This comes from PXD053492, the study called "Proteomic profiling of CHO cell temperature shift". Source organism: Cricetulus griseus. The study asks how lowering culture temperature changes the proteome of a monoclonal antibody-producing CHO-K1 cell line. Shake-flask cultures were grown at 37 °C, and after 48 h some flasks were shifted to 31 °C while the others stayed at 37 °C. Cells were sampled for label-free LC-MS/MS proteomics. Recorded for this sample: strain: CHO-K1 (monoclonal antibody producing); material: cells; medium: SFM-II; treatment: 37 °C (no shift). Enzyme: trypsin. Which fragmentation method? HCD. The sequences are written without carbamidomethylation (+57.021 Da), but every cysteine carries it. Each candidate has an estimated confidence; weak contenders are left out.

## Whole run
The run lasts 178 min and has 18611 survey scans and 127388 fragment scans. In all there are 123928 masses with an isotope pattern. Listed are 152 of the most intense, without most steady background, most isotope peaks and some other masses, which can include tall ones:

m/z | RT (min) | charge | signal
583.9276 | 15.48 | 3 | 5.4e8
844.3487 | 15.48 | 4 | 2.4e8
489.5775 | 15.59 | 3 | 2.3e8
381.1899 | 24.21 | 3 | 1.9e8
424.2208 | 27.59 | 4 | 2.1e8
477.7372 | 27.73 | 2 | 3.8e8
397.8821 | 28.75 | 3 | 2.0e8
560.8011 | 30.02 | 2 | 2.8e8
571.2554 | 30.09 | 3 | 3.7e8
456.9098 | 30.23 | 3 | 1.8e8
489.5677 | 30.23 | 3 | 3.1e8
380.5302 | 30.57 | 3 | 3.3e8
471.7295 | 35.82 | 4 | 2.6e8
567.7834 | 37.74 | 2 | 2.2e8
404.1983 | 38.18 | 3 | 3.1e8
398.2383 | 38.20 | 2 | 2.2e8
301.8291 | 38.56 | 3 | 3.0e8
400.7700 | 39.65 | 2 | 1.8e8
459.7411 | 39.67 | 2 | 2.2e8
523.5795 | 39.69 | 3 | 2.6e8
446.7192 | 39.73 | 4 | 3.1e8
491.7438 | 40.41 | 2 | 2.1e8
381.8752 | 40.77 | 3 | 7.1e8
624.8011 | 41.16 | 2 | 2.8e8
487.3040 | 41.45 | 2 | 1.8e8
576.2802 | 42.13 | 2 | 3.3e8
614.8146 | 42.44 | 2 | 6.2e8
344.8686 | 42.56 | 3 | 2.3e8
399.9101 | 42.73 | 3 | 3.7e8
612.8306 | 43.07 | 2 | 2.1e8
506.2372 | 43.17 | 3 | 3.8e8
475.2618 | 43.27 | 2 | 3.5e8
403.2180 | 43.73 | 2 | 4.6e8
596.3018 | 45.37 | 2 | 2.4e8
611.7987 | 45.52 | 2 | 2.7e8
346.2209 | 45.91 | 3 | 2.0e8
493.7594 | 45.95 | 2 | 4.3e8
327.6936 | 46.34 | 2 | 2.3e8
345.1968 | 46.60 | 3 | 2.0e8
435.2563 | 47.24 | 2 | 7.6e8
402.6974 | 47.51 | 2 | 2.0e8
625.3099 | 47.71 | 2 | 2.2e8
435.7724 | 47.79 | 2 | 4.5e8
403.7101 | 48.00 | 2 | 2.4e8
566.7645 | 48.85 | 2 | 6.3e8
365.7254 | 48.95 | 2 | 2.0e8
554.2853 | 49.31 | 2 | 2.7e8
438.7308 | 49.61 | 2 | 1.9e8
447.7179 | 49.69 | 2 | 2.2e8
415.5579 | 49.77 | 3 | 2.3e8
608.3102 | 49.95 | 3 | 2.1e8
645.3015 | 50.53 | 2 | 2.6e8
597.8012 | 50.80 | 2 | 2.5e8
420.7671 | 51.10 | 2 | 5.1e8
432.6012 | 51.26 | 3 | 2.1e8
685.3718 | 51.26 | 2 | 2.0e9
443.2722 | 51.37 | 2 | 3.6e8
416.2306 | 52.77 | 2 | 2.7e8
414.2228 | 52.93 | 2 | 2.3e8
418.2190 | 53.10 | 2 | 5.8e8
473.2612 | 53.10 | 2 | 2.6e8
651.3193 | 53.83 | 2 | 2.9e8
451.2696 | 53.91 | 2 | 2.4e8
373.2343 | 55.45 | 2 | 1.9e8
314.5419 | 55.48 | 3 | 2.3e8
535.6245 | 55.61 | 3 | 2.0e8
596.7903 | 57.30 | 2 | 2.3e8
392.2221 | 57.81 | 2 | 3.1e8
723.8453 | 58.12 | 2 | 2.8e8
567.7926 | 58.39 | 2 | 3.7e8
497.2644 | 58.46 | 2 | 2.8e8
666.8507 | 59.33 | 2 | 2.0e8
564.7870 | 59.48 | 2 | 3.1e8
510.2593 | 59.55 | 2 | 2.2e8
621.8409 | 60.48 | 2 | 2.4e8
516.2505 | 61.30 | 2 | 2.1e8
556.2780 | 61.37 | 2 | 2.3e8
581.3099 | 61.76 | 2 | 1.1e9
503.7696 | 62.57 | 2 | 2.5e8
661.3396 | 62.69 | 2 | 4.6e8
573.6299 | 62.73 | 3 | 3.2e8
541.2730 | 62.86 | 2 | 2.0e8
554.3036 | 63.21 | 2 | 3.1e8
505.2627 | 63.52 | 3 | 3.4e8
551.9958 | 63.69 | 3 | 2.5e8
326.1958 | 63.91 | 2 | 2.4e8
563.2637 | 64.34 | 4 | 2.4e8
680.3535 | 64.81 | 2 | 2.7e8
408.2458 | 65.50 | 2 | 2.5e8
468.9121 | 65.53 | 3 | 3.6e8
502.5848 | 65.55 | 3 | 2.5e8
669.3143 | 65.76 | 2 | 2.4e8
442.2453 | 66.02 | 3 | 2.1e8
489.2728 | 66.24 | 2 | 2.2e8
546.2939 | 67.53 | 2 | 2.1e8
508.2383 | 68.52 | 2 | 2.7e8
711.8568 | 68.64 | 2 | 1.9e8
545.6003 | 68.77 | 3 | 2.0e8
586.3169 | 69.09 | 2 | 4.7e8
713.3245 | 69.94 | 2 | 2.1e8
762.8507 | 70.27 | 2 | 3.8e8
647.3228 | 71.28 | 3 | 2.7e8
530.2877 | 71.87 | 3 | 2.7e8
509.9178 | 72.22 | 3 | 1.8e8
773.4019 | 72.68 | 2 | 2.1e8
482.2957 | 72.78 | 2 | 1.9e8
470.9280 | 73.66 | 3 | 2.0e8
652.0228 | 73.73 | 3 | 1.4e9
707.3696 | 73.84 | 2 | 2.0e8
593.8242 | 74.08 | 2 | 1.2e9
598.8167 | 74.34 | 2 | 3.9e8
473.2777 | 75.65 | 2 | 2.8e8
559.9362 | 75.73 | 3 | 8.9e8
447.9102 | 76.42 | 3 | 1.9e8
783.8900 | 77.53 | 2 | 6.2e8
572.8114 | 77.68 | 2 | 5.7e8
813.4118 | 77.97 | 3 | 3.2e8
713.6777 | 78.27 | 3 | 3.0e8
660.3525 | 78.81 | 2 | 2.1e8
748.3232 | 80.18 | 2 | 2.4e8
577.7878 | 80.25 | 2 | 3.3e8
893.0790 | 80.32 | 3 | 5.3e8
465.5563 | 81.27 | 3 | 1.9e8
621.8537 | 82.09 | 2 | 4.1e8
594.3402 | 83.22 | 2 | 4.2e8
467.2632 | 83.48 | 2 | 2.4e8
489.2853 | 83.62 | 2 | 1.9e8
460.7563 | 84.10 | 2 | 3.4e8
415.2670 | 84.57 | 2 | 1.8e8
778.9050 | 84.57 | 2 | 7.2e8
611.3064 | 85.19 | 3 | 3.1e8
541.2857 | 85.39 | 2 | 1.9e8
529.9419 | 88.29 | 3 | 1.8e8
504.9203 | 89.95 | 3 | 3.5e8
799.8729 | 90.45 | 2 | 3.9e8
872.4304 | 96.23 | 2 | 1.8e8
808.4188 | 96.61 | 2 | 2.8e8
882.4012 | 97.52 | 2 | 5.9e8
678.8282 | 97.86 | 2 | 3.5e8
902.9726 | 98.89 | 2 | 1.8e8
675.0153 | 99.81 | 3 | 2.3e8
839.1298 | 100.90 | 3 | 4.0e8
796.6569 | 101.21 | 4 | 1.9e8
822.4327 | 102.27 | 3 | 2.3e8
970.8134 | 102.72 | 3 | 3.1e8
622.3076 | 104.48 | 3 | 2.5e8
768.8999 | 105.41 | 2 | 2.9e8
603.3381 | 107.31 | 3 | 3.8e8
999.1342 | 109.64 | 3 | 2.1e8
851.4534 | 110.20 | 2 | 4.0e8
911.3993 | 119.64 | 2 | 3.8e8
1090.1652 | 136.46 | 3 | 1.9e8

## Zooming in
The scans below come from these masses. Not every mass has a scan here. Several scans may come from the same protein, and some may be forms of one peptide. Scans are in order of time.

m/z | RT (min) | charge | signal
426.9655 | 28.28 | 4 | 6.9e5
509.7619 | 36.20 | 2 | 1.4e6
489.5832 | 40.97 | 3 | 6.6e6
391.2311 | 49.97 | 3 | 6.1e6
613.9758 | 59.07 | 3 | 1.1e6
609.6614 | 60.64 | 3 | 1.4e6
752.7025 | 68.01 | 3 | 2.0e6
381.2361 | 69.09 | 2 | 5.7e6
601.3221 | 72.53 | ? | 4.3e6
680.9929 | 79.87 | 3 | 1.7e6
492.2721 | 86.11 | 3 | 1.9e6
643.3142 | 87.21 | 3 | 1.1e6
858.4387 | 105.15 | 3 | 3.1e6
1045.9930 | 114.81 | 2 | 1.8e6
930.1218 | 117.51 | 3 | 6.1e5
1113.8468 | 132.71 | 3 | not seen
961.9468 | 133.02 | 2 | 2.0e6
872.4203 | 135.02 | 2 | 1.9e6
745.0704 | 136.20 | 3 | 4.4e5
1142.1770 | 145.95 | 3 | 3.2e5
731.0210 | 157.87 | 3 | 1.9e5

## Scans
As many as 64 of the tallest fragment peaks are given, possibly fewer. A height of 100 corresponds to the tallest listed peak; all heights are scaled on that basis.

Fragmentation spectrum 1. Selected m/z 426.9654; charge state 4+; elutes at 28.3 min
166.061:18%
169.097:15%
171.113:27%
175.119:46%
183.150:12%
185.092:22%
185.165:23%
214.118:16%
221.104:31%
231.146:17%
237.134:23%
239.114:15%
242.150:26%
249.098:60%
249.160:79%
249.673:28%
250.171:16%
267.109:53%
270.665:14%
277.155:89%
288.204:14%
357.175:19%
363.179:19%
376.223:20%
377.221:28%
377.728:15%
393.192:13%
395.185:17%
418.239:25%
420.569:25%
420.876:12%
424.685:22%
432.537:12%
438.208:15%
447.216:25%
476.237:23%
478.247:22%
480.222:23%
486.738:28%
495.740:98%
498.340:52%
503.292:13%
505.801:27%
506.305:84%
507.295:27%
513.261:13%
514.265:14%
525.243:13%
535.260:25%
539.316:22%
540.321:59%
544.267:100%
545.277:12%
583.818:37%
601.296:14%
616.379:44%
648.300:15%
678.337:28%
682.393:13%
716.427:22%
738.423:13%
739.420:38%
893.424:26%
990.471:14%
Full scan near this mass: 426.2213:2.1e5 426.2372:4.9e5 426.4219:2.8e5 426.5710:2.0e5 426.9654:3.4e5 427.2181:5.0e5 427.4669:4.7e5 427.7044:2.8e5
Ranking:
* YLVNQPPSQAEHGHK (prob. 0.99)
Source protein: long-chain-fatty-acid--CoA ligase (Slc27a3, G3HC13)
Identified fragments:
166.061:18% ?
169.097:15% ?
171.113:27% ?
175.119:46% ?
183.150:12% ?
185.092:22% ?
185.165:23% ?
214.118:16% ?
221.104:31% ?
231.146:17% ?
237.134:23% ?
239.114:15% ?
242.150:26% ?
249.098:60% ?
249.160:79% a2
249.673:28% ?
250.171:16% ?
267.109:53% ?
270.665:14% ?
277.155:89% b2
288.204:14% ?
357.175:19% ?
363.179:19% y10^3+
376.223:20% b3
377.221:28% ?
377.728:15% ?
393.192:13% ?
395.185:17% y7-NH3^2+
418.239:25% ?
420.569:25% ?
420.876:12% ?
424.685:22% ?
432.537:12% ?
438.208:15% y8-H2O^2+
447.216:25% y8^2+
476.237:23% ?
478.247:22% y4
480.222:23% ?
486.738:28% y9-H2O^2+
495.740:98% y9^2+
498.340:52% ?
503.292:13% ?
505.801:27% ?
506.305:84% ?
507.295:27% ?
513.261:13% ?
514.265:14% ?
525.243:13% ?
535.260:25% y10-H2O^2+
539.316:22% ?
540.321:59% ?
544.267:100% y10^2+
545.277:12% ?
583.818:37% ?
601.296:14% b5-NH3
616.379:44% ?
648.300:15% ?
678.337:28% y6
682.393:13% ?
716.427:22% ?
738.423:13% ?
739.420:38% ?
893.424:26% y8
990.471:14% y9

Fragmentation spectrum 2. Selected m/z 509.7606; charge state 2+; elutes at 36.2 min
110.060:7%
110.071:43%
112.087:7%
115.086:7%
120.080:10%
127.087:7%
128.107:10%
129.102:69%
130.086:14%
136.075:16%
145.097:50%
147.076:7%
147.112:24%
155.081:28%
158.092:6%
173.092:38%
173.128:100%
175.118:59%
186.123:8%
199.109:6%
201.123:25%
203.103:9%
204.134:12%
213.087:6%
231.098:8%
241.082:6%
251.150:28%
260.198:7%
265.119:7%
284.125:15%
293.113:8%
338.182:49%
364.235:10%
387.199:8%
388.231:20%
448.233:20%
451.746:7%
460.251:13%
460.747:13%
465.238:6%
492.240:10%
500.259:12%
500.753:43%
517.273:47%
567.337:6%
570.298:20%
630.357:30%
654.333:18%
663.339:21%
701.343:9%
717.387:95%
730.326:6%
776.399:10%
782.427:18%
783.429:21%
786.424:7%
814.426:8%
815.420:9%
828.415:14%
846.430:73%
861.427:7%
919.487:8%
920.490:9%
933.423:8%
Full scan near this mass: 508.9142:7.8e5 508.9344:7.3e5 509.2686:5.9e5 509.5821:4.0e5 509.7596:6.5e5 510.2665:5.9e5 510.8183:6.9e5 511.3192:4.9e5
Ranking:
* ATESLENVR (prob. 0.99)
Source protein: Calcium uniporter protein (A0A8C2M3L4)
Identified fragments:
110.060:7% ?
110.071:43% ?
112.087:7% immonium R-NH3
115.086:7% ?
120.080:10% ?
127.087:7% ?
128.107:10% ?
129.102:69% ?
130.086:14% ?
136.075:16% ?
145.097:50% a2
147.076:7% ?
147.112:24% ?
155.081:28% b2-H2O
158.092:6% y1-NH3
173.092:38% b2
173.128:100% int(SL-CO)
175.118:59% y1
186.123:8% ?
199.109:6% ?
201.123:25% int(SL)
203.103:9% int(TE-CO)
204.134:12% ?
213.087:6% int(TE-H2O)
231.098:8% int(TE)
241.082:6% ?
251.150:28% ?
260.198:7% ?
265.119:7% ?
284.125:15% b3-H2O
293.113:8% ?
338.182:49% ?
364.235:10% ?
387.199:8% ?
388.231:20% y3
448.233:20% ?
451.746:7% ?
460.251:13% ?
460.747:13% ?
465.238:6% y8-H2O^2+
492.240:10% ?
500.259:12% ?
500.753:43% parent-H2O^2+
517.273:47% y4
567.337:6% ?
570.298:20% ?
630.357:30% y5
654.333:18% ?
663.339:21% ?
701.343:9% ?
717.387:95% y6
730.326:6% ?
776.399:10% ?
782.427:18% ?
783.429:21% ?
786.424:7% ?
814.426:8% ?
815.420:9% ?
828.415:14% y7-H2O
846.430:73% y7
861.427:7% ?
919.487:8% ?
920.490:9% ?
933.423:8% ?
Further peaks fit a co-eluting peptide: RNLADCLR, charge 2, m/z 509.27; its peaks: y3 448.233, b5 570.298, b6 730.326, y7 861.427

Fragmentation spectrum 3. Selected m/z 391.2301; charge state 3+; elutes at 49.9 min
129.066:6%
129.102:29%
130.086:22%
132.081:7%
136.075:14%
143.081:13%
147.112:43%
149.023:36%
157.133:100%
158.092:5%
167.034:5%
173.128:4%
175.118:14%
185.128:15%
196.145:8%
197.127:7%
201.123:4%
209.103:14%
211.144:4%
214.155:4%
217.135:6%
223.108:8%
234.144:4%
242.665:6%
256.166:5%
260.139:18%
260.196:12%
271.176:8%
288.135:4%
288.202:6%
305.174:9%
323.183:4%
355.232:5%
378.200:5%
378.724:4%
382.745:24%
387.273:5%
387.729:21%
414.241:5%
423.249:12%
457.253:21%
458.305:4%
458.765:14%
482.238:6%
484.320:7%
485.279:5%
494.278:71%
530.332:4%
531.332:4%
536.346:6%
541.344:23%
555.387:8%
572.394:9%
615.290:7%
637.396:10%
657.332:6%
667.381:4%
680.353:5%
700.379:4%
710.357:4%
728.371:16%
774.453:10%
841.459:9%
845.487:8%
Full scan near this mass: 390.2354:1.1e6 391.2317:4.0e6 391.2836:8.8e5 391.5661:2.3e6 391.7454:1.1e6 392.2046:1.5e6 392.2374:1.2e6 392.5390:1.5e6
Ranking:
* AIAAAHTYLLK (prob. 0.99)
Source protein: Cartilage-associated protein (Crtap, A0A9J7FY62)
Identified fragments:
129.066:6% ?
129.102:29% y1-H2O
130.086:22% y1-NH3
132.081:7% ?
136.075:14% immonium Y
143.081:13% int(AA)
147.112:43% y1
149.023:36% ?
157.133:100% a2
158.092:5% ?
167.034:5% ?
173.128:4% ?
175.118:14% ?
185.128:15% b2
196.145:8% ?
197.127:7% ?
201.123:4% ?
209.103:14% int(AH)
211.144:4% ?
214.155:4% ?
217.135:6% ?
223.108:8% ?
234.144:4% ?
242.665:6% ?
256.166:5% b3
260.139:18% ?
260.196:12% y2
271.176:8% ?
288.135:4% ?
288.202:6% ?
305.174:9% ?
323.183:4% ?
355.232:5% ?
378.200:5% int(TYL)
378.724:4% y6-H2O^2+
382.745:24% ?
387.273:5% ?
387.729:21% y6^2+
414.241:5% y7-H2O^2+
423.249:12% y7^2+
457.253:21% ?
458.305:4% ?
458.765:14% y8^2+
482.238:6% ?
484.320:7% ?
485.279:5% y9-H2O^2+
494.278:71% y9^2+
530.332:4% ?
531.332:4% ?
536.346:6% y4
541.344:23% ?
555.387:8% ?
572.394:9% ?
615.290:7% ?
637.396:10% y5
657.332:6% ?
667.381:4% ?
680.353:5% ?
700.379:4% ?
710.357:4% ?
728.371:16% ?
774.453:10% y6
841.459:9% ?
845.487:8% y7

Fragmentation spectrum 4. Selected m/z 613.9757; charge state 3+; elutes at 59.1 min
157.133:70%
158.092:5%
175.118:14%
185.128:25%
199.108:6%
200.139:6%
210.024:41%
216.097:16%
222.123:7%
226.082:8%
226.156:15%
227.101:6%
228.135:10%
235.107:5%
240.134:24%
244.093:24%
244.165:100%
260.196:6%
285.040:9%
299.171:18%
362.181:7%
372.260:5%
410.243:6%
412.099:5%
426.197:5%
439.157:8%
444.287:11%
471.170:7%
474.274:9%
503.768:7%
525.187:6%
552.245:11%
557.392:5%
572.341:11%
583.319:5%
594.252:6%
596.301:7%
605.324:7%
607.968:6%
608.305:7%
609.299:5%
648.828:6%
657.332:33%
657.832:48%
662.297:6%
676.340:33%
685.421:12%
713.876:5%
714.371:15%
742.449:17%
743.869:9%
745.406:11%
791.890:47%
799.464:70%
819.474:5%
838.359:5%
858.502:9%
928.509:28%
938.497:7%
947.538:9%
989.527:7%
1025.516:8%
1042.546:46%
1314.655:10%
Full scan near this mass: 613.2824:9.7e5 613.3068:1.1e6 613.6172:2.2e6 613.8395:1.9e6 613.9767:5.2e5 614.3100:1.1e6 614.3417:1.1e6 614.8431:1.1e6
Ranking:
* EKPTEEHMIELENLK (prob. 0.90)
Source protein: Calcium uniporter protein (A0A8C2M3L4)
Identified fragments:
157.133:70% ?
158.092:5% ?
175.118:14% ?
185.128:25% ?
199.108:6% ?
200.139:6% ?
210.024:41% ?
216.097:16% ?
222.123:7% ?
226.082:8% ?
226.156:15% ?
227.101:6% ?
228.135:10% ?
235.107:5% ?
240.134:24% b2-H2O
244.093:24% ?
244.165:100% ?
260.196:6% y2
285.040:9% ?
299.171:18% ?
362.181:7% ?
372.260:5% ?
410.243:6% ?
412.099:5% ?
426.197:5% b7^2+
439.157:8% ?
444.287:11% ?
471.170:7% ?
474.274:9% ?
503.768:7% ?
525.187:6% ?
552.245:11% ?
557.392:5% ?
572.341:11% ?
583.319:5% ?
594.252:6% ?
596.301:7% ?
605.324:7% ?
607.968:6% parent-H2O^3+
608.305:7% parent-NH3^3+
609.299:5% ?
648.828:6% ?
657.332:33% ?
657.832:48% ?
662.297:6% ?
676.340:33% ?
685.421:12% ?
713.876:5% ?
714.371:15% ?
742.449:17% ?
743.869:9% ?
745.406:11% y6
791.890:47% y13^2+
799.464:70% ?
819.474:5% ?
838.359:5% ?
858.502:9% ?
928.509:28% ?
938.497:7% ?
947.538:9% ?
989.527:7% y8
1025.516:8% ?
1042.546:46% ?
1314.655:10% ?
Further peaks fit a co-eluting peptide: ALNEGGLQSIPK, charge 2, m/z 613.83; its peaks: b2 185.128, y2 244.165, b3 299.171, y5 572.341, y6 685.421, y7 742.449, y8 799.464, y9 928.509, y10 1042.546

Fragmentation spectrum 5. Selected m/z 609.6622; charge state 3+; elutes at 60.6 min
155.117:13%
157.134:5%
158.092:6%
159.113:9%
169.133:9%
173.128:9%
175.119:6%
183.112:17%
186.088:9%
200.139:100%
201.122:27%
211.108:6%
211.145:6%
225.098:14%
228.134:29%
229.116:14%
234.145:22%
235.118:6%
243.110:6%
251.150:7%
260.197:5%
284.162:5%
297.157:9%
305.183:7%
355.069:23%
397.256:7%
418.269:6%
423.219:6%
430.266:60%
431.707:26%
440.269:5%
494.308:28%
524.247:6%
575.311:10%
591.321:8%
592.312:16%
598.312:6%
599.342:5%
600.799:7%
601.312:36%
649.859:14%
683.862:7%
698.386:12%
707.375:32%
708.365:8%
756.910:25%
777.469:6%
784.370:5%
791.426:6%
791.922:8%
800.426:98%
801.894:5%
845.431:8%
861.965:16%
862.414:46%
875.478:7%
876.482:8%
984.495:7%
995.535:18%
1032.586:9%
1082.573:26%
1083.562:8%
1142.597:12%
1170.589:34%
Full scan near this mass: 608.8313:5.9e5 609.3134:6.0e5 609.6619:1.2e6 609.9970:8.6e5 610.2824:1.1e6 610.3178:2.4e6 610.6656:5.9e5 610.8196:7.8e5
Ranking:
* NLSVDTTYRPHIPVSK (prob. 0.99)
Source protein: Ubiquitin-associated and SH3 domain-containing protein B (A0A8C2MYV9)
Identified fragments:
155.117:13% ?
157.134:5% ?
158.092:6% ?
159.113:9% ?
169.133:9% ?
173.128:9% int(LS-CO)
175.119:6% ?
183.112:17% int(LS-H2O)
186.088:9% ?
200.139:100% a2
201.122:27% int(LS)
211.108:6% b2-NH3
211.145:6% int(IP)
225.098:14% ?
228.134:29% b2
229.116:14% ?
234.145:22% y2
235.118:6% int(PH)
243.110:6% ?
251.150:7% int(HI)
260.197:5% ?
284.162:5% int(PVS)
297.157:9% b3-H2O
305.183:7% ?
355.069:23% ?
397.256:7% ?
418.269:6% ?
423.219:6% ?
430.266:60% y4
431.707:26% ?
440.269:5% ?
494.308:28% ?
524.247:6% ?
575.311:10% ?
591.321:8% ?
592.312:16% ?
598.312:6% ?
599.342:5% y10^2+
600.799:7% ?
601.312:36% ?
649.859:14% y11^2+
683.862:7% ?
698.386:12% ?
707.375:32% y12^2+
708.365:8% ?
756.910:25% y13^2+
777.469:6% y7
784.370:5% ?
791.426:6% y14-H2O^2+
791.922:8% y14-NH3^2+
800.426:98% y14^2+
801.894:5% ?
845.431:8% ?
861.965:16% ?
862.414:46% ?
875.478:7% ?
876.482:8% ?
984.495:7% ?
995.535:18% ?
1032.586:9% ?
1082.573:26% ?
1083.562:8% ?
1142.597:12% ?
1170.589:34% ?

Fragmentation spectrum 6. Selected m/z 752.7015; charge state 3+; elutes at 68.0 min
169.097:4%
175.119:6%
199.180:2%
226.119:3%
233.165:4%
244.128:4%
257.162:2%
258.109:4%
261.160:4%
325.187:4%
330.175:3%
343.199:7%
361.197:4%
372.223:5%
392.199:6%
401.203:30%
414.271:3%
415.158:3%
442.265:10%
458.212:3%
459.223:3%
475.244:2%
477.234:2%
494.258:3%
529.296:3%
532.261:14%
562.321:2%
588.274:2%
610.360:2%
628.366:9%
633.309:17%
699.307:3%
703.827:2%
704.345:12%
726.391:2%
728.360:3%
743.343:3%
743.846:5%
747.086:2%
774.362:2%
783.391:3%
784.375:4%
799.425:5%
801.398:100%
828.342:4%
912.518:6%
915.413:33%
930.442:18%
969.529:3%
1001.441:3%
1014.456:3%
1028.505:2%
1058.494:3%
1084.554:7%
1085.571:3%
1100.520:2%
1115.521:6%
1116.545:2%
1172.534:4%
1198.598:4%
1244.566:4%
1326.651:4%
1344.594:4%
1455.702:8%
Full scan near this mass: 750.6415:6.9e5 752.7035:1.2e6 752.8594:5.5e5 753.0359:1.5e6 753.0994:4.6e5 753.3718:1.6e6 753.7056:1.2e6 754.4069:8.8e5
Ranking:
* DKVVSVGGGIGDGGQEPATGNWR (prob. 0.99)
Source protein: a variant or close relative of Dynamin-1-like protein (Dnm1l, A0A8C2QMP3)
Identified fragments:
169.097:4% int(PA)
175.119:6% y1
199.180:2% ?
226.119:3% b2-H2O
233.165:4% ?
244.128:4% b2
257.162:2% ?
258.109:4% int(QE)
261.160:4% ?
325.187:4% b3-H2O
330.175:3% ?
343.199:7% b3
361.197:4% y2
372.223:5% ?
392.199:6% y7-H2O^2+
401.203:30% y7^2+
414.271:3% a4
415.158:3% ?
442.265:10% b4
458.212:3% y3-NH3
459.223:3% ?
475.244:2% y3
477.234:2% ?
494.258:3% ?
529.296:3% b5
532.261:14% y4
562.321:2% ?
588.274:2% ?
610.360:2% b6-H2O
628.366:9% b6
633.309:17% y5
699.307:3% ?
703.827:2% ?
704.345:12% y6
726.391:2% ?
728.360:3% b16^2+
743.343:3% ?
743.846:5% ?
747.086:2% ?
774.362:2% ?
783.391:3% y7-H2O
784.375:4% y7-NH3
799.425:5% b9
801.398:100% y7
828.342:4% ?
912.518:6% b10
915.413:33% ?
930.442:18% y8
969.529:3% b11
1001.441:3% ?
1014.456:3% ?
1028.505:2% ?
1058.494:3% y9
1084.554:7% b12
1085.571:3% ?
1100.520:2% ?
1115.521:6% y10
1116.545:2% ?
1172.534:4% y11
1198.598:4% b14
1244.566:4% ?
1326.651:4% b15
1344.594:4% y13
1455.702:8% b16
Further peaks fit a co-eluting peptide: FLESLPEEEQQR, charge 2, m/z 752.87; its peaks: b2 261.160, b4 477.234, y7 915.413, y8 1028.505, y10 1244.566

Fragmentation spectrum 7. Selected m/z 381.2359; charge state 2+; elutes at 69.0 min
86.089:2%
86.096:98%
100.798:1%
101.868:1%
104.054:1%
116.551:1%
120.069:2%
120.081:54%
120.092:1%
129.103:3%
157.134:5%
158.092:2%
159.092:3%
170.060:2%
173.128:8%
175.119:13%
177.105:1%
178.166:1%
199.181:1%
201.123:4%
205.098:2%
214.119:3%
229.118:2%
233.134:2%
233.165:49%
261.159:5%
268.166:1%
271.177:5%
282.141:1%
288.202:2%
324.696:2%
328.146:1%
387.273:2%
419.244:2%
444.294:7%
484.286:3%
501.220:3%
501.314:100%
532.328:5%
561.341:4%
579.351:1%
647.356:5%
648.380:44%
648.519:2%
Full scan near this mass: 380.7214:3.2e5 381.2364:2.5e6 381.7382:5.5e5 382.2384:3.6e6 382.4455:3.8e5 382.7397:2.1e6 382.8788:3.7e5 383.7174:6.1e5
Ranking:
* LFGGVLR (prob. 0.99)
Source protein: Cartilage-associated protein (Crtap, A0A9J7FY62)
Identified fragments:
86.089:2% ?
86.096:98% immonium L/I
100.798:1% ?
101.868:1% ?
104.054:1% ?
116.551:1% ?
120.069:2% ?
120.081:54% immonium F
120.092:1% ?
129.103:3% ?
157.134:5% ?
158.092:2% y1-NH3
159.092:3% ?
170.060:2% ?
173.128:8% ?
175.119:13% y1
177.105:1% ?
178.166:1% ?
199.181:1% ?
201.123:4% ?
205.098:2% int(FG)
214.119:3% int(GGV)
229.118:2% ?
233.134:2% ?
233.165:49% a2
261.159:5% b2
268.166:1% ?
271.177:5% y2-NH3
282.141:1% ?
288.202:2% y2
324.696:2% y6^2+
328.146:1% ?
387.273:2% y3
419.244:2% ?
444.294:7% y4
484.286:3% y5-NH3
501.220:3% ?
501.314:100% y5
532.328:5% ?
561.341:4% ?
579.351:1% ?
647.356:5% ?
648.380:44% y6
648.519:2% ?

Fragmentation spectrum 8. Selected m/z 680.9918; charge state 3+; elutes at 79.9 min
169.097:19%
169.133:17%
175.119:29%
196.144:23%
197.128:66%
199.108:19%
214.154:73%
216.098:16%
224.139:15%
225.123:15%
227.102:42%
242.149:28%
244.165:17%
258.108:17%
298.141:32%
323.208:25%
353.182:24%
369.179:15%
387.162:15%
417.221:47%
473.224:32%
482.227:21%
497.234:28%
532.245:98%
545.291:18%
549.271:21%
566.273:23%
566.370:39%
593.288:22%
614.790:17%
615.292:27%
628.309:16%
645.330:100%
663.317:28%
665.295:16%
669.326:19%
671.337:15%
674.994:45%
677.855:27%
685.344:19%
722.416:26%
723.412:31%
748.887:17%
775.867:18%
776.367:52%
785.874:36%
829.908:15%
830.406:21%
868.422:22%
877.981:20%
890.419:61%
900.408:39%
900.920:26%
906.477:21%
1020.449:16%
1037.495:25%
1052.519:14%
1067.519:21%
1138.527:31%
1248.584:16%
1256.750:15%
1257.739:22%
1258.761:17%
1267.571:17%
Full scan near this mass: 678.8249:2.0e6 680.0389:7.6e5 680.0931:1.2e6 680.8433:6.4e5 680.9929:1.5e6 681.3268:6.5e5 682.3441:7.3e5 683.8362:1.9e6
Ranking:
* QIQEFKETFNMIDQNR (prob. 0.99)
Source protein: Myosin regulatory light polypeptide 9 (LOC100773545, A0A3L7ICE3)
Identified fragments:
169.097:19% ?
169.133:17% ?
175.119:29% y1
196.144:23% ?
197.128:66% ?
199.108:19% ?
214.154:73% a2
216.098:16% ?
224.139:15% b2-H2O
225.123:15% b2-NH3
227.102:42% ?
242.149:28% b2
244.165:17% ?
258.108:17% int(QE)
298.141:32% ?
323.208:25% ?
353.182:24% b3-NH3
369.179:15% ?
387.162:15% ?
417.221:47% y3
473.224:32% ?
482.227:21% b4-NH3
497.234:28% ?
532.245:98% y4
545.291:18% ?
549.271:21% ?
566.273:23% ?
566.370:39% ?
593.288:22% ?
614.790:17% ?
615.292:27% ?
628.309:16% b5-H2O
645.330:100% y5
663.317:28% ?
665.295:16% ?
669.326:19% ?
671.337:15% ?
674.994:45% parent-H2O^3+
677.855:27% ?
685.344:19% ?
722.416:26% ?
723.412:31% ?
748.887:17% ?
775.867:18% ?
776.367:52% y6
785.874:36% ?
829.908:15% ?
830.406:21% ?
868.422:22% ?
877.981:20% ?
890.419:61% y7
900.408:39% y14^2+
900.920:26% ?
906.477:21% ?
1020.449:16% y8-NH3
1037.495:25% y8
1052.519:14% ?
1067.519:21% ?
1138.527:31% y9
1248.584:16% b10-NH3
1256.750:15% ?
1257.739:22% ?
1258.761:17% ?
1267.571:17% y10

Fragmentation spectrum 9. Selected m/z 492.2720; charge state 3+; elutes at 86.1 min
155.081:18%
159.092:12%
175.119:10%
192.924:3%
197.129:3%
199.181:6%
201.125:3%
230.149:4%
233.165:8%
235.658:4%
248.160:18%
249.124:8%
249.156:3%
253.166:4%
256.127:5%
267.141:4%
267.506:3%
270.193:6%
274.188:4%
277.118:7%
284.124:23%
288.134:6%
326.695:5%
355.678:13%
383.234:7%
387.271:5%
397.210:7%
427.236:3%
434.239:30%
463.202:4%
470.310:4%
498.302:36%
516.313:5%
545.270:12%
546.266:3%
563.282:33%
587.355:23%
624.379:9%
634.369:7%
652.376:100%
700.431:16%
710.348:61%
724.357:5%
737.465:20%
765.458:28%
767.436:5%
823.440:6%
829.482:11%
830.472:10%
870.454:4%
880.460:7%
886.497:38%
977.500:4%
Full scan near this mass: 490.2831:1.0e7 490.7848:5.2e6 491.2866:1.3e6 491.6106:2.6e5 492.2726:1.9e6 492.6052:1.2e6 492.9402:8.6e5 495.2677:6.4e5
Ranking:
* IRVEPGLFEWTK (prob. 0.99)
Source protein: Ubiquitin-associated and SH3 domain-containing protein B (A0A8C2MYV9)
Identified fragments:
155.081:18% int(PG)
159.092:12% immonium W
175.119:10% ?
192.924:3% ?
197.129:3% ?
199.181:6% ?
201.125:3% ?
230.149:4% y2-H2O
233.165:8% ?
235.658:4% ?
248.160:18% y2
249.124:8% int(FE-CO)
249.156:3% ?
253.166:4% b2-NH3
256.127:5% ?
267.141:4% ?
267.506:3% ?
270.193:6% b2
274.188:4% ?
277.118:7% int(FE)
284.124:23% int(EPG)
288.134:6% int(WT)
326.695:5% b6^2+
355.678:13% y5^2+
383.234:7% b7^2+
387.271:5% ?
397.210:7% int(EPGL)
427.236:3% ?
434.239:30% y3
463.202:4% ?
470.310:4% a4
498.302:36% b4
516.313:5% ?
545.270:12% y4-H2O
546.266:3% ?
563.282:33% y4
587.355:23% ?
624.379:9% a6
634.369:7% b6-H2O
652.376:100% b6
700.431:16% ?
710.348:61% y5
724.357:5% ?
737.465:20% a7
765.458:28% b7
767.436:5% ?
823.440:6% y6
829.482:11% ?
830.472:10% ?
870.454:4% ?
880.460:7% y7
886.497:38% ?
977.500:4% y8

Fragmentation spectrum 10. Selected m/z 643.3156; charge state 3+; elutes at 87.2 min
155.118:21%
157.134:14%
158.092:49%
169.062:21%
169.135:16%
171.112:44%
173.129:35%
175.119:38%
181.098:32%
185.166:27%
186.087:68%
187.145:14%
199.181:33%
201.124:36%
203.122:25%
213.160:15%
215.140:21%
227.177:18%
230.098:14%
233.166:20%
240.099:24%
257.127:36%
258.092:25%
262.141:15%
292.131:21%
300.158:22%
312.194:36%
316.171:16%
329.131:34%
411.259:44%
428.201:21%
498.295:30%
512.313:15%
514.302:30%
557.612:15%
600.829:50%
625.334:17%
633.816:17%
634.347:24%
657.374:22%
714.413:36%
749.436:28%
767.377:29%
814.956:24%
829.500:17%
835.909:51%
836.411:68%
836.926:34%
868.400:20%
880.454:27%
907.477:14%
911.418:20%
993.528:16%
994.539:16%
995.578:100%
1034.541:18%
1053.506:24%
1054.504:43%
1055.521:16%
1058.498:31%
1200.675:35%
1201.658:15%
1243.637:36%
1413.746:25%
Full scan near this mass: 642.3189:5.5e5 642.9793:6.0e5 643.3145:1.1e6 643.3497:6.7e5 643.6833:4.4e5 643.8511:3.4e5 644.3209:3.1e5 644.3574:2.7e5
Ranking:
* NAAPCAVSYLLFDKDDK selected as M+1 (prob. 0.85)
Source protein: Cartilage-associated protein (Crtap, A0A9J7FY62)
Identified fragments:
155.118:21% ?
157.134:14% ?
158.092:49% a2
169.062:21% b2-NH3
169.135:16% ?
171.112:44% ?
173.129:35% ?
175.119:38% ?
181.098:32% ?
185.166:27% ?
186.087:68% b2
187.145:14% ?
199.181:33% ?
201.124:36% ?
203.122:25% ?
213.160:15% ?
215.140:21% ?
227.177:18% ?
230.098:14% ?
233.166:20% ?
240.099:24% b3-NH3
257.127:36% b3
258.092:25% ?
262.141:15% y2
292.131:21% ?
300.158:22% ?
312.194:36% ?
316.171:16% ?
329.131:34% int(APC)
411.259:44% ?
428.201:21% int(PCAV)
498.295:30% ?
512.313:15% ?
514.302:30% ?
557.612:15% y14^3+
600.829:50% ?
625.334:17% ?
633.816:17% ?
634.347:24% ?
657.374:22% ?
714.413:36% ?
749.436:28% ?
767.377:29% b14-NH3^2+
814.956:24% ?
829.500:17% ?
835.909:51% y14^2+
836.411:68% y14^2+ isotope
836.926:34% ?
868.400:20% ?
880.454:27% y7
907.477:14% ?
911.418:20% ?
993.528:16% y8
994.539:16% y8 isotope
995.578:100% ?
1034.541:18% ?
1053.506:24% ?
1054.504:43% ?
1055.521:16% ?
1058.498:31% ?
1200.675:35% ?
1201.658:15% ?
1243.637:36% y10
1413.746:25% y12

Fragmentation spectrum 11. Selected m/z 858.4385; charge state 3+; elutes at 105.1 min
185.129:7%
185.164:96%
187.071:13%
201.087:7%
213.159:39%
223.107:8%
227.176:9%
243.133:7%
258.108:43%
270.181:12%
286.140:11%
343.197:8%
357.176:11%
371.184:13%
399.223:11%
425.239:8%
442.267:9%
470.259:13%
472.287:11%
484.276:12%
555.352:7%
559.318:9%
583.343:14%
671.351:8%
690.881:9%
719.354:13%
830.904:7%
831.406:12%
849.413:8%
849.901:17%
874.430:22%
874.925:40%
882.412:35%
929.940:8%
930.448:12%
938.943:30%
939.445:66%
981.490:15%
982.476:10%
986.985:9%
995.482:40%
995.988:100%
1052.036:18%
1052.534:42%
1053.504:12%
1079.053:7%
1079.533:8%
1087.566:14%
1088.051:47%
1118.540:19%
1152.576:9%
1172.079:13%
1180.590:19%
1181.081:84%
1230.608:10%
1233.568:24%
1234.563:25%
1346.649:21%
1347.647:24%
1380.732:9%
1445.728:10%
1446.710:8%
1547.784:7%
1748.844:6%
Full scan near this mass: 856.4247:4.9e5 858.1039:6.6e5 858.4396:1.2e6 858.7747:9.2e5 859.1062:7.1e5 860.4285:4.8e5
Ranking:
* LVGEALLESN[Deamidated]TVIDHVYCSPSLR (prob. 0.65)
* LVGEALLESNTVIDHVYCSPSLR selected as M+1 (prob. 0.25)
Either deamidation, or the instrument picked a heavier isotope.
Source protein: Ubiquitin-associated and SH3 domain-containing protein B (A0A8C2MYV9)
Identified fragments under the best match:
185.129:7% int(AL)
185.164:96% a2
187.071:13% int(GE)
201.087:7% int(EA)
213.159:39% b2
223.107:8% ?
227.176:9% int(LL)
243.133:7% int(LE)
258.108:43% int(GEA)
270.181:12% b3
286.140:11% int(VGE)
343.197:8% ?
357.176:11% int(VGEA)
371.184:13% ?
399.223:11% b4
425.239:8% ?
442.267:9% a5
470.259:13% b5
472.287:11% y4
484.276:12% ?
555.352:7% a6
559.318:9% y5
583.343:14% b6
671.351:8% ?
690.881:9% ?
719.354:13% y6
830.904:7% ?
831.406:12% y14^2+
849.413:8% ?
849.901:17% ?
874.430:22% ?
874.925:40% y15^2+
882.412:35% y7
929.940:8% ?
930.448:12% y16-H2O^2+
938.943:30% ?
939.445:66% y16^2+
981.490:15% y8
982.476:10% ?
986.985:9% y17-H2O^2+
995.482:40% ?
995.988:100% y17^2+
1052.036:18% ?
1052.534:42% y18^2+
1053.504:12% ?
1079.053:7% y19-H2O^2+
1079.533:8% y19-NH3^2+
1087.566:14% ?
1088.051:47% y19^2+
1118.540:19% y9
1152.576:9% y20^2+
1172.079:13% y21-H2O^2+
1180.590:19% ?
1181.081:84% y21^2+
1230.608:10% y22^2+
1233.568:24% y10
1234.563:25% y10 isotope
1346.649:21% y11
1347.647:24% y11 isotope
1380.732:9% ?
1445.728:10% y12
1446.710:8% ?
1547.784:7% ?
1748.844:6% y15

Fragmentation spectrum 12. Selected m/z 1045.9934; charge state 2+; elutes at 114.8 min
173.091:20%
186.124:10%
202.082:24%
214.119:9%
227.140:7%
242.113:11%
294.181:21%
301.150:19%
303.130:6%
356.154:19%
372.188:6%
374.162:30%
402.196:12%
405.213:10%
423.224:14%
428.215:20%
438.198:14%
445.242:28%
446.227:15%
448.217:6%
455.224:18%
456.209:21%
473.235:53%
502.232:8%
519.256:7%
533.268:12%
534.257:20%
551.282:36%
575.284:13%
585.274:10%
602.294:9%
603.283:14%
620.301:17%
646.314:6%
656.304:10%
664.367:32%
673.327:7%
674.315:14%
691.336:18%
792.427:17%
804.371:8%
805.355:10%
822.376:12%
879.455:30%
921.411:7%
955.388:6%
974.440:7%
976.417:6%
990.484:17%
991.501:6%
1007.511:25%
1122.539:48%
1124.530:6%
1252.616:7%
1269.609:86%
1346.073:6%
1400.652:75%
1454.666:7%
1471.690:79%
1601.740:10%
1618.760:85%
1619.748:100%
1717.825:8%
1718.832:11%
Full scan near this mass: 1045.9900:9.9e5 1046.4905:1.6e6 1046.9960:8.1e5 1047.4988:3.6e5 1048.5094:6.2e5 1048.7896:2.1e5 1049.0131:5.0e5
Ranking:
* ATSNVFAMFDQSQIQEFK (prob. 0.99)
Source protein: Myosin regulatory light polypeptide 9 (LOC100773545, A0A3L7ICE3)
Identified fragments:
173.091:20% b2
186.124:10% int(NV-CO)
202.082:24% int(SN)
214.119:9% int(NV)
227.140:7% ?
242.113:11% b3-H2O
294.181:21% y2
301.150:19% int(SNV)
303.130:6% int(TSN)
356.154:19% b4-H2O
372.188:6% ?
374.162:30% b4
402.196:12% int(TSNV)
405.213:10% y3-H2O
423.224:14% y3
428.215:20% ?
438.198:14% ?
445.242:28% a5
446.227:15% ?
448.217:6% int(SNVF)
455.224:18% b5-H2O
456.209:21% b5-NH3
473.235:53% b5
502.232:8% ?
519.256:7% ?
533.268:12% y4-H2O
534.257:20% y4-NH3
551.282:36% y4
575.284:13% ?
585.274:10% ?
602.294:9% b6-H2O
603.283:14% b6-NH3
620.301:17% b6
646.314:6% ?
656.304:10% ?
664.367:32% y5
673.327:7% b7-H2O
674.315:14% b7-NH3
691.336:18% b7
792.427:17% y6
804.371:8% b8-H2O
805.355:10% b8-NH3
822.376:12% b8
879.455:30% y7
921.411:7% ?
955.388:6% ?
974.440:7% ?
976.417:6% ?
990.484:17% y8-NH3
991.501:6% ?
1007.511:25% y8
1122.539:48% y9
1124.530:6% ?
1252.616:7% ?
1269.609:86% y10
1346.073:6% ?
1400.652:75% y11
1454.666:7% y12-NH3
1471.690:79% y12
1601.740:10% y13-NH3
1618.760:85% y13
1619.748:100% ?
1717.825:8% y14
1718.832:11% y14 isotope

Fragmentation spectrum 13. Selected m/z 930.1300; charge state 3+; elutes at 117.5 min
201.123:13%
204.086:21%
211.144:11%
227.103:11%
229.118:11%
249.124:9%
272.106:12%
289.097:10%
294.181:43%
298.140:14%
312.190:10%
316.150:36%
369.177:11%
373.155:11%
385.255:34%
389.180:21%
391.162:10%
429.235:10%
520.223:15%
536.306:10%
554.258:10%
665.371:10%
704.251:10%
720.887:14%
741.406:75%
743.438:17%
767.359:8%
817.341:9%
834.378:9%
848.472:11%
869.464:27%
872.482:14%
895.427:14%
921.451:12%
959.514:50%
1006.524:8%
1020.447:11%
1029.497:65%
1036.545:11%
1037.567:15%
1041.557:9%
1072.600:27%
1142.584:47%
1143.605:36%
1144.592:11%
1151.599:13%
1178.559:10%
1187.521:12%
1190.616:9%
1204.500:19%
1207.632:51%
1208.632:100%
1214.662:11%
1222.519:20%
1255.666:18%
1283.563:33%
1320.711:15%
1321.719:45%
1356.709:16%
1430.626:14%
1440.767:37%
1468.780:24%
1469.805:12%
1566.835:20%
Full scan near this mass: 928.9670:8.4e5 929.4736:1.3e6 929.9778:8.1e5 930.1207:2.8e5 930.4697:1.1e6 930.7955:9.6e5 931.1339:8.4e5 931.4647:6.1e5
Ranking:
* QYEDQGLGETTPLTIICQPMQPLR (prob. 0.90)
Source protein: Ubiquitin-associated and SH3 domain-containing protein B (A0A8C2MYV9)
Identified fragments:
201.123:13% ?
204.086:21% ?
211.144:11% ?
227.103:11% ?
229.118:11% ?
249.124:9% ?
272.106:12% ?
289.097:10% ?
294.181:43% int(TPL-H2O)
298.140:14% ?
312.190:10% int(TPL)
316.150:36% ?
369.177:11% ?
373.155:11% ?
385.255:34% y3
389.180:21% ?
391.162:10% ?
429.235:10% ?
520.223:15% ?
536.306:10% ?
554.258:10% ?
665.371:10% ?
704.251:10% b6-NH3
720.887:14% ?
741.406:75% y6
743.438:17% ?
767.359:8% ?
817.341:9% b7-NH3
834.378:9% ?
848.472:11% ?
869.464:27% y7
872.482:14% ?
895.427:14% ?
921.451:12% ?
959.514:50% ?
1006.524:8% ?
1020.447:11% ?
1029.497:65% y8
1036.545:11% ?
1037.567:15% ?
1041.557:9% ?
1072.600:27% ?
1142.584:47% y9
1143.605:36% ?
1144.592:11% ?
1151.599:13% ?
1178.559:10% ?
1187.521:12% ?
1190.616:9% ?
1204.500:19% b11-H2O
1207.632:51% ?
1208.632:100% ?
1214.662:11% ?
1222.519:20% b11
1255.666:18% y10
1283.563:33% ?
1320.711:15% ?
1321.719:45% ?
1356.709:16% y11
1430.626:14% ?
1440.767:37% ?
1468.780:24% ?
1469.805:12% y12
1566.835:20% y13
Further peaks fit a co-eluting peptide: EVLDYSAPTTNGTPEAALSEDINLIR, charge 3, m/z 930.47; its peaks: b2 229.118, y6 743.438, y7 872.482, y8 959.514, y9 1072.600, y13 1440.767

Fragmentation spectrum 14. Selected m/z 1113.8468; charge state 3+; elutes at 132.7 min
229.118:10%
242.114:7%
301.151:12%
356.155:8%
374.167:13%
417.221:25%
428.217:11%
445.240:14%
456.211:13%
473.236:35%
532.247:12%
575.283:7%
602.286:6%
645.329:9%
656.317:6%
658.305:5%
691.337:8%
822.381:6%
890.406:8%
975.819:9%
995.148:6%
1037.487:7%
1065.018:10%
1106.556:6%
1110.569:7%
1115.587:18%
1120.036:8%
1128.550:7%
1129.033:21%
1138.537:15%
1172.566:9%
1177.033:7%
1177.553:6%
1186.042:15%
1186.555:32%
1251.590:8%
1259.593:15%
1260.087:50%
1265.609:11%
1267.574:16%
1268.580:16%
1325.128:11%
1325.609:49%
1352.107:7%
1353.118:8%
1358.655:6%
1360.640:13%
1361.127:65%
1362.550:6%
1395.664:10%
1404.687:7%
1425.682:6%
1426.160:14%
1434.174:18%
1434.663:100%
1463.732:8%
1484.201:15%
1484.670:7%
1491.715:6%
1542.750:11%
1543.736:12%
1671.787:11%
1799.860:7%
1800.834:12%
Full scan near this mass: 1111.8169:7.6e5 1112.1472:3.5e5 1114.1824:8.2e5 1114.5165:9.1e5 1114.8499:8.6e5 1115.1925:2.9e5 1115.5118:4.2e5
Against scan 12, the neutral mass is about 1248.55 Da heavier. Shared peaks include that scan's b4, b5, b7 and b8. Moved by the same mass: scan 12's y2 to 1542.750 (y12 here), y3 to 1671.787 (y13 here), y4 to 1799.860 (y14 here).
Ranking:
* ATSNVFAMFDQSQIQEFKETFNMIDQNR (prob. 0.99)
Source protein: Myosin regulatory light polypeptide 9 (LOC100773545, A0A3L7ICE3)
Identified fragments:
229.118:10% ?
242.114:7% b3-H2O
301.151:12% int(SNV)
356.155:8% b4-H2O
374.167:13% b4
417.221:25% y3
428.217:11% ?
445.240:14% a5
456.211:13% b5-NH3
473.236:35% b5
532.247:12% y4
575.283:7% ?
602.286:6% b6-H2O
645.329:9% y5
656.317:6% ?
658.305:5% ?
691.337:8% b7
822.381:6% b8
890.406:8% y7
975.819:9% ?
995.148:6% ?
1037.487:7% y8
1065.018:10% ?
1106.556:6% ?
1110.569:7% ?
1115.587:18% ?
1120.036:8% y18-NH3^2+
1128.550:7% y18^2+
1129.033:21% ?
1138.537:15% y9
1172.566:9% ?
1177.033:7% y19-H2O^2+
1177.553:6% y19-NH3^2+
1186.042:15% y19^2+
1186.555:32% ?
1251.590:8% ?
1259.593:15% y20^2+
1260.087:50% ?
1265.609:11% ?
1267.574:16% y10
1268.580:16% y10 isotope
1325.128:11% y21^2+
1325.609:49% ?
1352.107:7% y22-NH3^2+
1353.118:8% ?
1358.655:6% ?
1360.640:13% y22^2+
1361.127:65% ?
1362.550:6% ?
1395.664:10% y11
1404.687:7% ?
1425.682:6% ?
1426.160:14% ?
1434.174:18% y23^2+
1434.663:100% ?
1463.732:8% ?
1484.201:15% ?
1484.670:7% ?
1491.715:6% ?
1542.750:11% y12
1543.736:12% ?
1671.787:11% y13
1799.860:7% y14
1800.834:12% ?

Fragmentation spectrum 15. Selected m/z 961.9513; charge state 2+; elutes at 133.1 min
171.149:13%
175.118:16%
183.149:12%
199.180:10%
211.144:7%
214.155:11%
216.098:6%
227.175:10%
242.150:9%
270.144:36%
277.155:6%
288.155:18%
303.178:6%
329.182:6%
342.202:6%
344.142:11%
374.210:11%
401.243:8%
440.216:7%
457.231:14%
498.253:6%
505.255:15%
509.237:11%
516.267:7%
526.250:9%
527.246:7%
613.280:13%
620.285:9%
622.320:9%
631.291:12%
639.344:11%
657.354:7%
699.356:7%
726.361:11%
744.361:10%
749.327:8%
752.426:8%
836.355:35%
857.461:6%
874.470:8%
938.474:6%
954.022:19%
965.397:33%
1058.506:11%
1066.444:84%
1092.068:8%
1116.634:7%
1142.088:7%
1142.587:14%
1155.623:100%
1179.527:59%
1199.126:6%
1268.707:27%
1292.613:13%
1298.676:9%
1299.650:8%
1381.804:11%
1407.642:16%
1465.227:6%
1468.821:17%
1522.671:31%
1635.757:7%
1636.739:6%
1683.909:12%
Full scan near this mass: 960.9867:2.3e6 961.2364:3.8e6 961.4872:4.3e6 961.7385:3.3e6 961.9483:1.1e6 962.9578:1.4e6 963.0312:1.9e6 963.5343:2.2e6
Ranking:
* SSLLDDLLTESEDMAQR (prob. 0.99)
Source protein: Dynamin-1-like protein (Dnm1l, A0A8C2QMP3)
Identified fragments:
171.149:13% ?
175.118:16% y1
183.149:12% ?
199.180:10% int(LL-CO)
211.144:7% ?
214.155:11% ?
216.098:6% ?
227.175:10% int(LL)
242.150:9% ?
270.144:36% b3-H2O
277.155:6% ?
288.155:18% b3
303.178:6% y2
329.182:6% ?
342.202:6% int(LLD)
344.142:11% int(LDD)
374.210:11% y3
401.243:8% b4
440.216:7% ?
457.231:14% int(LLDD)
498.253:6% b5-H2O
505.255:15% y4
509.237:11% ?
516.267:7% b5
526.250:9% ?
527.246:7% ?
613.280:13% b6-H2O
620.285:9% y5
622.320:9% ?
631.291:12% b6
639.344:11% ?
657.354:7% ?
699.356:7% ?
726.361:11% b7-H2O
744.361:10% ?
749.327:8% y6
752.426:8% ?
836.355:35% y7
857.461:6% b8
874.470:8% ?
938.474:6% ?
954.022:19% ?
965.397:33% y8
1058.506:11% ?
1066.444:84% y9
1092.068:8% ?
1116.634:7% ?
1142.088:7% ?
1142.587:14% ?
1155.623:100% ?
1179.527:59% y10
1199.126:6% ?
1268.707:27% ?
1292.613:13% y11
1298.676:9% ?
1299.650:8% ?
1381.804:11% ?
1407.642:16% y12
1465.227:6% ?
1468.821:17% ?
1522.671:31% y13
1635.757:7% y14
1636.739:6% ?
1683.909:12% ?

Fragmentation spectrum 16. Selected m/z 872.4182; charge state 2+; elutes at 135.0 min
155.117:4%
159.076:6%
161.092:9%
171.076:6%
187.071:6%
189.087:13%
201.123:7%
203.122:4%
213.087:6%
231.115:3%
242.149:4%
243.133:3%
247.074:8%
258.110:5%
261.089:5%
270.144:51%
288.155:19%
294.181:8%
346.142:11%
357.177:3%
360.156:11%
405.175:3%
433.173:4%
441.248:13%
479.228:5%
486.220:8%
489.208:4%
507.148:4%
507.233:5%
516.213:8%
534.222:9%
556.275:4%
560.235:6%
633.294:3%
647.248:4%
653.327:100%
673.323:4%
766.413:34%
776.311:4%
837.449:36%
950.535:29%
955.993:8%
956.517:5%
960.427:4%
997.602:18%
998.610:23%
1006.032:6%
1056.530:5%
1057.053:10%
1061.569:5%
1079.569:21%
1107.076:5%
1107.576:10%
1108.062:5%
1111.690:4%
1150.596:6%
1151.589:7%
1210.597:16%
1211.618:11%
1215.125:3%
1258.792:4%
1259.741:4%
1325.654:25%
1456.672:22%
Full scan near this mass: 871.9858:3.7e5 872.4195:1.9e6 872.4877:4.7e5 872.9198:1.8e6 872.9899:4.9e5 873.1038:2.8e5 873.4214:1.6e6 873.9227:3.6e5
Ranking:
* TSVMDMELALPDFFK (prob. 0.99)
Source protein: Cartilage-associated protein (Crtap, A0A9J7FY62)
Identified fragments:
155.117:4% ?
159.076:6% ?
161.092:9% a2
171.076:6% b2-H2O
187.071:6% ?
189.087:13% b2
201.123:7% ?
203.122:4% int(VM-CO)
213.087:6% int(PD)
231.115:3% int(VM)
242.149:4% ?
243.133:3% int(EL)
247.074:8% int(MD)
258.110:5% ?
261.089:5% int(ME)
270.144:51% b3-H2O
288.155:19% b3
294.181:8% y2
346.142:11% int(VMD)
357.177:3% ?
360.156:11% int(PDF)
405.175:3% ?
433.173:4% int(SVMD)
441.248:13% y3
479.228:5% ?
486.220:8% ?
489.208:4% ?
507.148:4% ?
507.233:5% ?
516.213:8% b5-H2O
534.222:9% b5
556.275:4% y4
560.235:6% ?
633.294:3% ?
647.248:4% b6-H2O
653.327:100% y5
673.323:4% ?
766.413:34% y6
776.311:4% ?
837.449:36% y7
950.535:29% y8
955.993:8% ?
956.517:5% ?
960.427:4% ?
997.602:18% ?
998.610:23% ?
1006.032:6% ?
1056.530:5% ?
1057.053:10% ?
1061.569:5% y9-H2O
1079.569:21% y9
1107.076:5% ?
1107.576:10% ?
1108.062:5% ?
1111.690:4% ?
1150.596:6% ?
1151.589:7% ?
1210.597:16% ?
1211.618:11% ?
1215.125:3% ?
1258.792:4% ?
1259.741:4% ?
1325.654:25% y11
1456.672:22% y12

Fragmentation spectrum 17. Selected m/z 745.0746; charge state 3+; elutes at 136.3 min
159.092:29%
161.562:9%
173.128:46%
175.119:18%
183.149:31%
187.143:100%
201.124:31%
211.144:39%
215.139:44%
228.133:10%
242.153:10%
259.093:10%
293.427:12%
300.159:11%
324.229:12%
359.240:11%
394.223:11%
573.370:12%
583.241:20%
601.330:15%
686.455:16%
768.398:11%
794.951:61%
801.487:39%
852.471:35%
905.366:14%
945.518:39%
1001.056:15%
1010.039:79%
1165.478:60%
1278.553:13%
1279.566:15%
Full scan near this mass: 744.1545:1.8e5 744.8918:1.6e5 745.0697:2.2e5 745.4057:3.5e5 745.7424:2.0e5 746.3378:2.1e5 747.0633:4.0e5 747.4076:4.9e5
Ranking:
* TLESVDPLGGLNTIDILTAIR + a sodium ion in place of a proton (+21.982 Da) (site open) (prob. 0.40)
Source protein: Dynamin-1-like protein (Dnm1l, A0A8C2QMP3), if the peptide is right
Identified fragments:
159.092:29% ?
161.562:9% ?
173.128:46% ?
175.119:18% y1
183.149:31% int(PL-CO)
187.143:100% a2
201.124:31% ?
211.144:39% int(PL)
215.139:44% b2
228.133:10% int(LN)
242.153:10% ?
259.093:10% ?
293.427:12% ?
300.159:11% ?
324.229:12% ?
359.240:11% y3
394.223:11% ?
573.370:12% y5
583.241:20% ?
601.330:15% ?
686.455:16% y6
768.398:11% ?
794.951:61% y15^2+
801.487:39% ?
852.471:35% y16^2+
905.366:14% ?
945.518:39% y18^2+
1001.056:15% ?
1010.039:79% y19^2+
1165.478:60% ?
1278.553:13% ?
1279.566:15% ?

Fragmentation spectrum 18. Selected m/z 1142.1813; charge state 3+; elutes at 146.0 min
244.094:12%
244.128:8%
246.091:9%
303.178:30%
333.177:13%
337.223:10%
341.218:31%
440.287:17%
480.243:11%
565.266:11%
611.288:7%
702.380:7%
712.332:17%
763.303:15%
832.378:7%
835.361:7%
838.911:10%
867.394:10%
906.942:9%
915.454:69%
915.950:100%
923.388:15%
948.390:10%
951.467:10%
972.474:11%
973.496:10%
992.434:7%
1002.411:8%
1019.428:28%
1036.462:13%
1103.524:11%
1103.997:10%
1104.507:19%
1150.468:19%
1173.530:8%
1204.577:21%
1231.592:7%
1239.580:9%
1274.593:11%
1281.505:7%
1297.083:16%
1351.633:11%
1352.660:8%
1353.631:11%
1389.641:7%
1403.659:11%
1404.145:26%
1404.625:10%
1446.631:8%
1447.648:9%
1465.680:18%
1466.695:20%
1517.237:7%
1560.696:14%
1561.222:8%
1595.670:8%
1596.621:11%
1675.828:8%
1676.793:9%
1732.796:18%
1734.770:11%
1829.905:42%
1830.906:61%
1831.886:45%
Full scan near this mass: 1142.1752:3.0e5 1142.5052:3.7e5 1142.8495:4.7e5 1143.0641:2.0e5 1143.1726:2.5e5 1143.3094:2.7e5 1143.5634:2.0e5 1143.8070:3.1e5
Ranking:
* NPTDEYLDAMMNEAPGPINFTMFLTMFGEK (prob. 0.99)
Source protein: Myosin regulatory light polypeptide 9 (LOC100773545, A0A3L7ICE3)
Identified fragments:
244.094:12% ?
244.128:8% ?
246.091:9% ?
303.178:30% ?
333.177:13% y3
337.223:10% ?
341.218:31% ?
440.287:17% ?
480.243:11% y4
565.266:11% ?
611.288:7% y5
702.380:7% ?
712.332:17% y6
763.303:15% ?
832.378:7% ?
835.361:7% ?
838.911:10% ?
867.394:10% ?
906.942:9% y16-NH3^2+
915.454:69% y16^2+
915.950:100% y16^2+ isotope
923.388:15% ?
948.390:10% b8
951.467:10% ?
972.474:11% y8
973.496:10% ?
992.434:7% ?
1002.411:8% b9-NH3
1019.428:28% b9
1036.462:13% ?
1103.524:11% y9
1103.997:10% ?
1104.507:19% ?
1150.468:19% b10
1173.530:8% ?
1204.577:21% y10
1231.592:7% ?
1239.580:9% ?
1274.593:11% ?
1281.505:7% b11
1297.083:16% ?
1351.633:11% y11
1352.660:8% ?
1353.631:11% ?
1389.641:7% ?
1403.659:11% ?
1404.145:26% ?
1404.625:10% ?
1446.631:8% ?
1447.648:9% y12-H2O
1465.680:18% y12
1466.695:20% y12 isotope
1517.237:7% ?
1560.696:14% ?
1561.222:8% ?
1595.670:8% ?
1596.621:11% ?
1675.828:8% y14
1676.793:9% ?
1732.796:18% ?
1734.770:11% ?
1829.905:42% y16
1830.906:61% y16 isotope
1831.886:45% ?

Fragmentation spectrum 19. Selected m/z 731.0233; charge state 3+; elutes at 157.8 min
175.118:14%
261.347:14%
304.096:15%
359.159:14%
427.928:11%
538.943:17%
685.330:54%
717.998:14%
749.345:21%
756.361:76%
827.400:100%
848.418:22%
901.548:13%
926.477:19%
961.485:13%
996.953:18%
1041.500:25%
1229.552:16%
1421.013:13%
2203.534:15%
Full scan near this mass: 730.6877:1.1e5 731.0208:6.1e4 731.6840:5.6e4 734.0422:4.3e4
Ranking: no confident match
Some peaks fit a peptide that may have been co-isolated: AGYTEQVVIGMDVAASEFFR, charge 3, m/z 730.69; its peaks: y1 175.118, y5 685.330, b7 749.345, y7 827.400, b8 848.418, y8 926.477, y9 1041.500

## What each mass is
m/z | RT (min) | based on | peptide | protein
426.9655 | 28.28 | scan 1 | YLVNQPPSQAEHGHK | Slc27a3
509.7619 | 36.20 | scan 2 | ATESLENVR | Calcium uniporter protein (A0A8C2M3L4)
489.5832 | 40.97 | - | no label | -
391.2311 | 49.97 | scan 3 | AIAAAHTYLLK | Crtap
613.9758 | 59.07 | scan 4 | EKPTEEHMIELENLK | Calcium uniporter protein (A0A8C2M3L4)
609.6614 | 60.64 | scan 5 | NLSVDTTYRPHIPVSK | Ubiquitin-associated and SH3 domain-containing protein B (A0A8C2MYV9)
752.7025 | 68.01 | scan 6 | DKVVSVGGGIGDGGQEPATGNWR | a variant or close relative of Dnm1l
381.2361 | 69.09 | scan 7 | LFGGVLR | Crtap
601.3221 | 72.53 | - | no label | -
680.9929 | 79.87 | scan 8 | QIQEFKETFNMIDQNR | Myosin regulatory light polypeptide 9 (A0A3L7ICE3)
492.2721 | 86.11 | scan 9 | IRVEPGLFEWTK | Ubiquitin-associated and SH3 domain-containing protein B (A0A8C2MYV9)
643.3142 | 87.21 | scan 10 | NAAPCAVSYLLFDKDDK selected as M+1 | Crtap
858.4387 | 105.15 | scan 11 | LVGEALLESN[Deamidated]TVIDHVYCSPSLR (uncertain) | Ubiquitin-associated and SH3 domain-containing protein B (A0A8C2MYV9)
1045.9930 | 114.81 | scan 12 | ATSNVFAMFDQSQIQEFK | Myosin regulatory light polypeptide 9 (A0A3L7ICE3)
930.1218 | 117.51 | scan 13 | QYEDQGLGETTPLTIICQPMQPLR | Ubiquitin-associated and SH3 domain-containing protein B (A0A8C2MYV9)
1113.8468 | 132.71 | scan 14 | ATSNVFAMFDQSQIQEFKETFNMIDQNR | Myosin regulatory light polypeptide 9 (A0A3L7ICE3)
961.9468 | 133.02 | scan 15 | SSLLDDLLTESEDMAQR | Dnm1l
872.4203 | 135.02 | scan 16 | TSVMDMELALPDFFK | Crtap
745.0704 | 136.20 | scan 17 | TLESVDPLGGLNTIDILTAIR and a sodium ion in place of a proton (+21.982 Da), position not fixed by the fragments (only a guess) | Dnm1l, if the peptide is right
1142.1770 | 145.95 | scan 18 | NPTDEYLDAMMNEAPGPINFTMFLTMFGEK | Myosin regulatory light polypeptide 9 (A0A3L7ICE3)
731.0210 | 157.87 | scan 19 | no label | -

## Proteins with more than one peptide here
- Scans 2 and 4: 2 peptides of Calcium uniporter protein (A0A8C2M3L4). These scans cover residues 153-167 and 314-322 of its 337 residues.
- Scans 3, 7, 10 and 16: 4 peptides of Cartilage-associated protein (Crtap, A0A9J7FY62). These scans cover residues 180-186, 236-246, 296-310 and 385-401 of its 473 residues.
- Scans 5, 9, 11 and 13: 4 peptides of Ubiquitin-associated and SH3 domain-containing protein B (A0A8C2MYV9). These scans cover residues 340-363, 440-462, 482-493 and 513-528 of its 638 residues.
- Scans 6 and 15: 2 peptides of Dynamin-1-like protein (Dnm1l, A0A8C2QMP3) or of its close relatives. Scan 17 may belong here too.
- Scans 8, 12, 14 and 18: 4 peptides of Myosin regulatory light polypeptide 9 (LOC100773545, A0A3L7ICE3). These scans cover residues 18-45 and 64-93 of its 172 residues.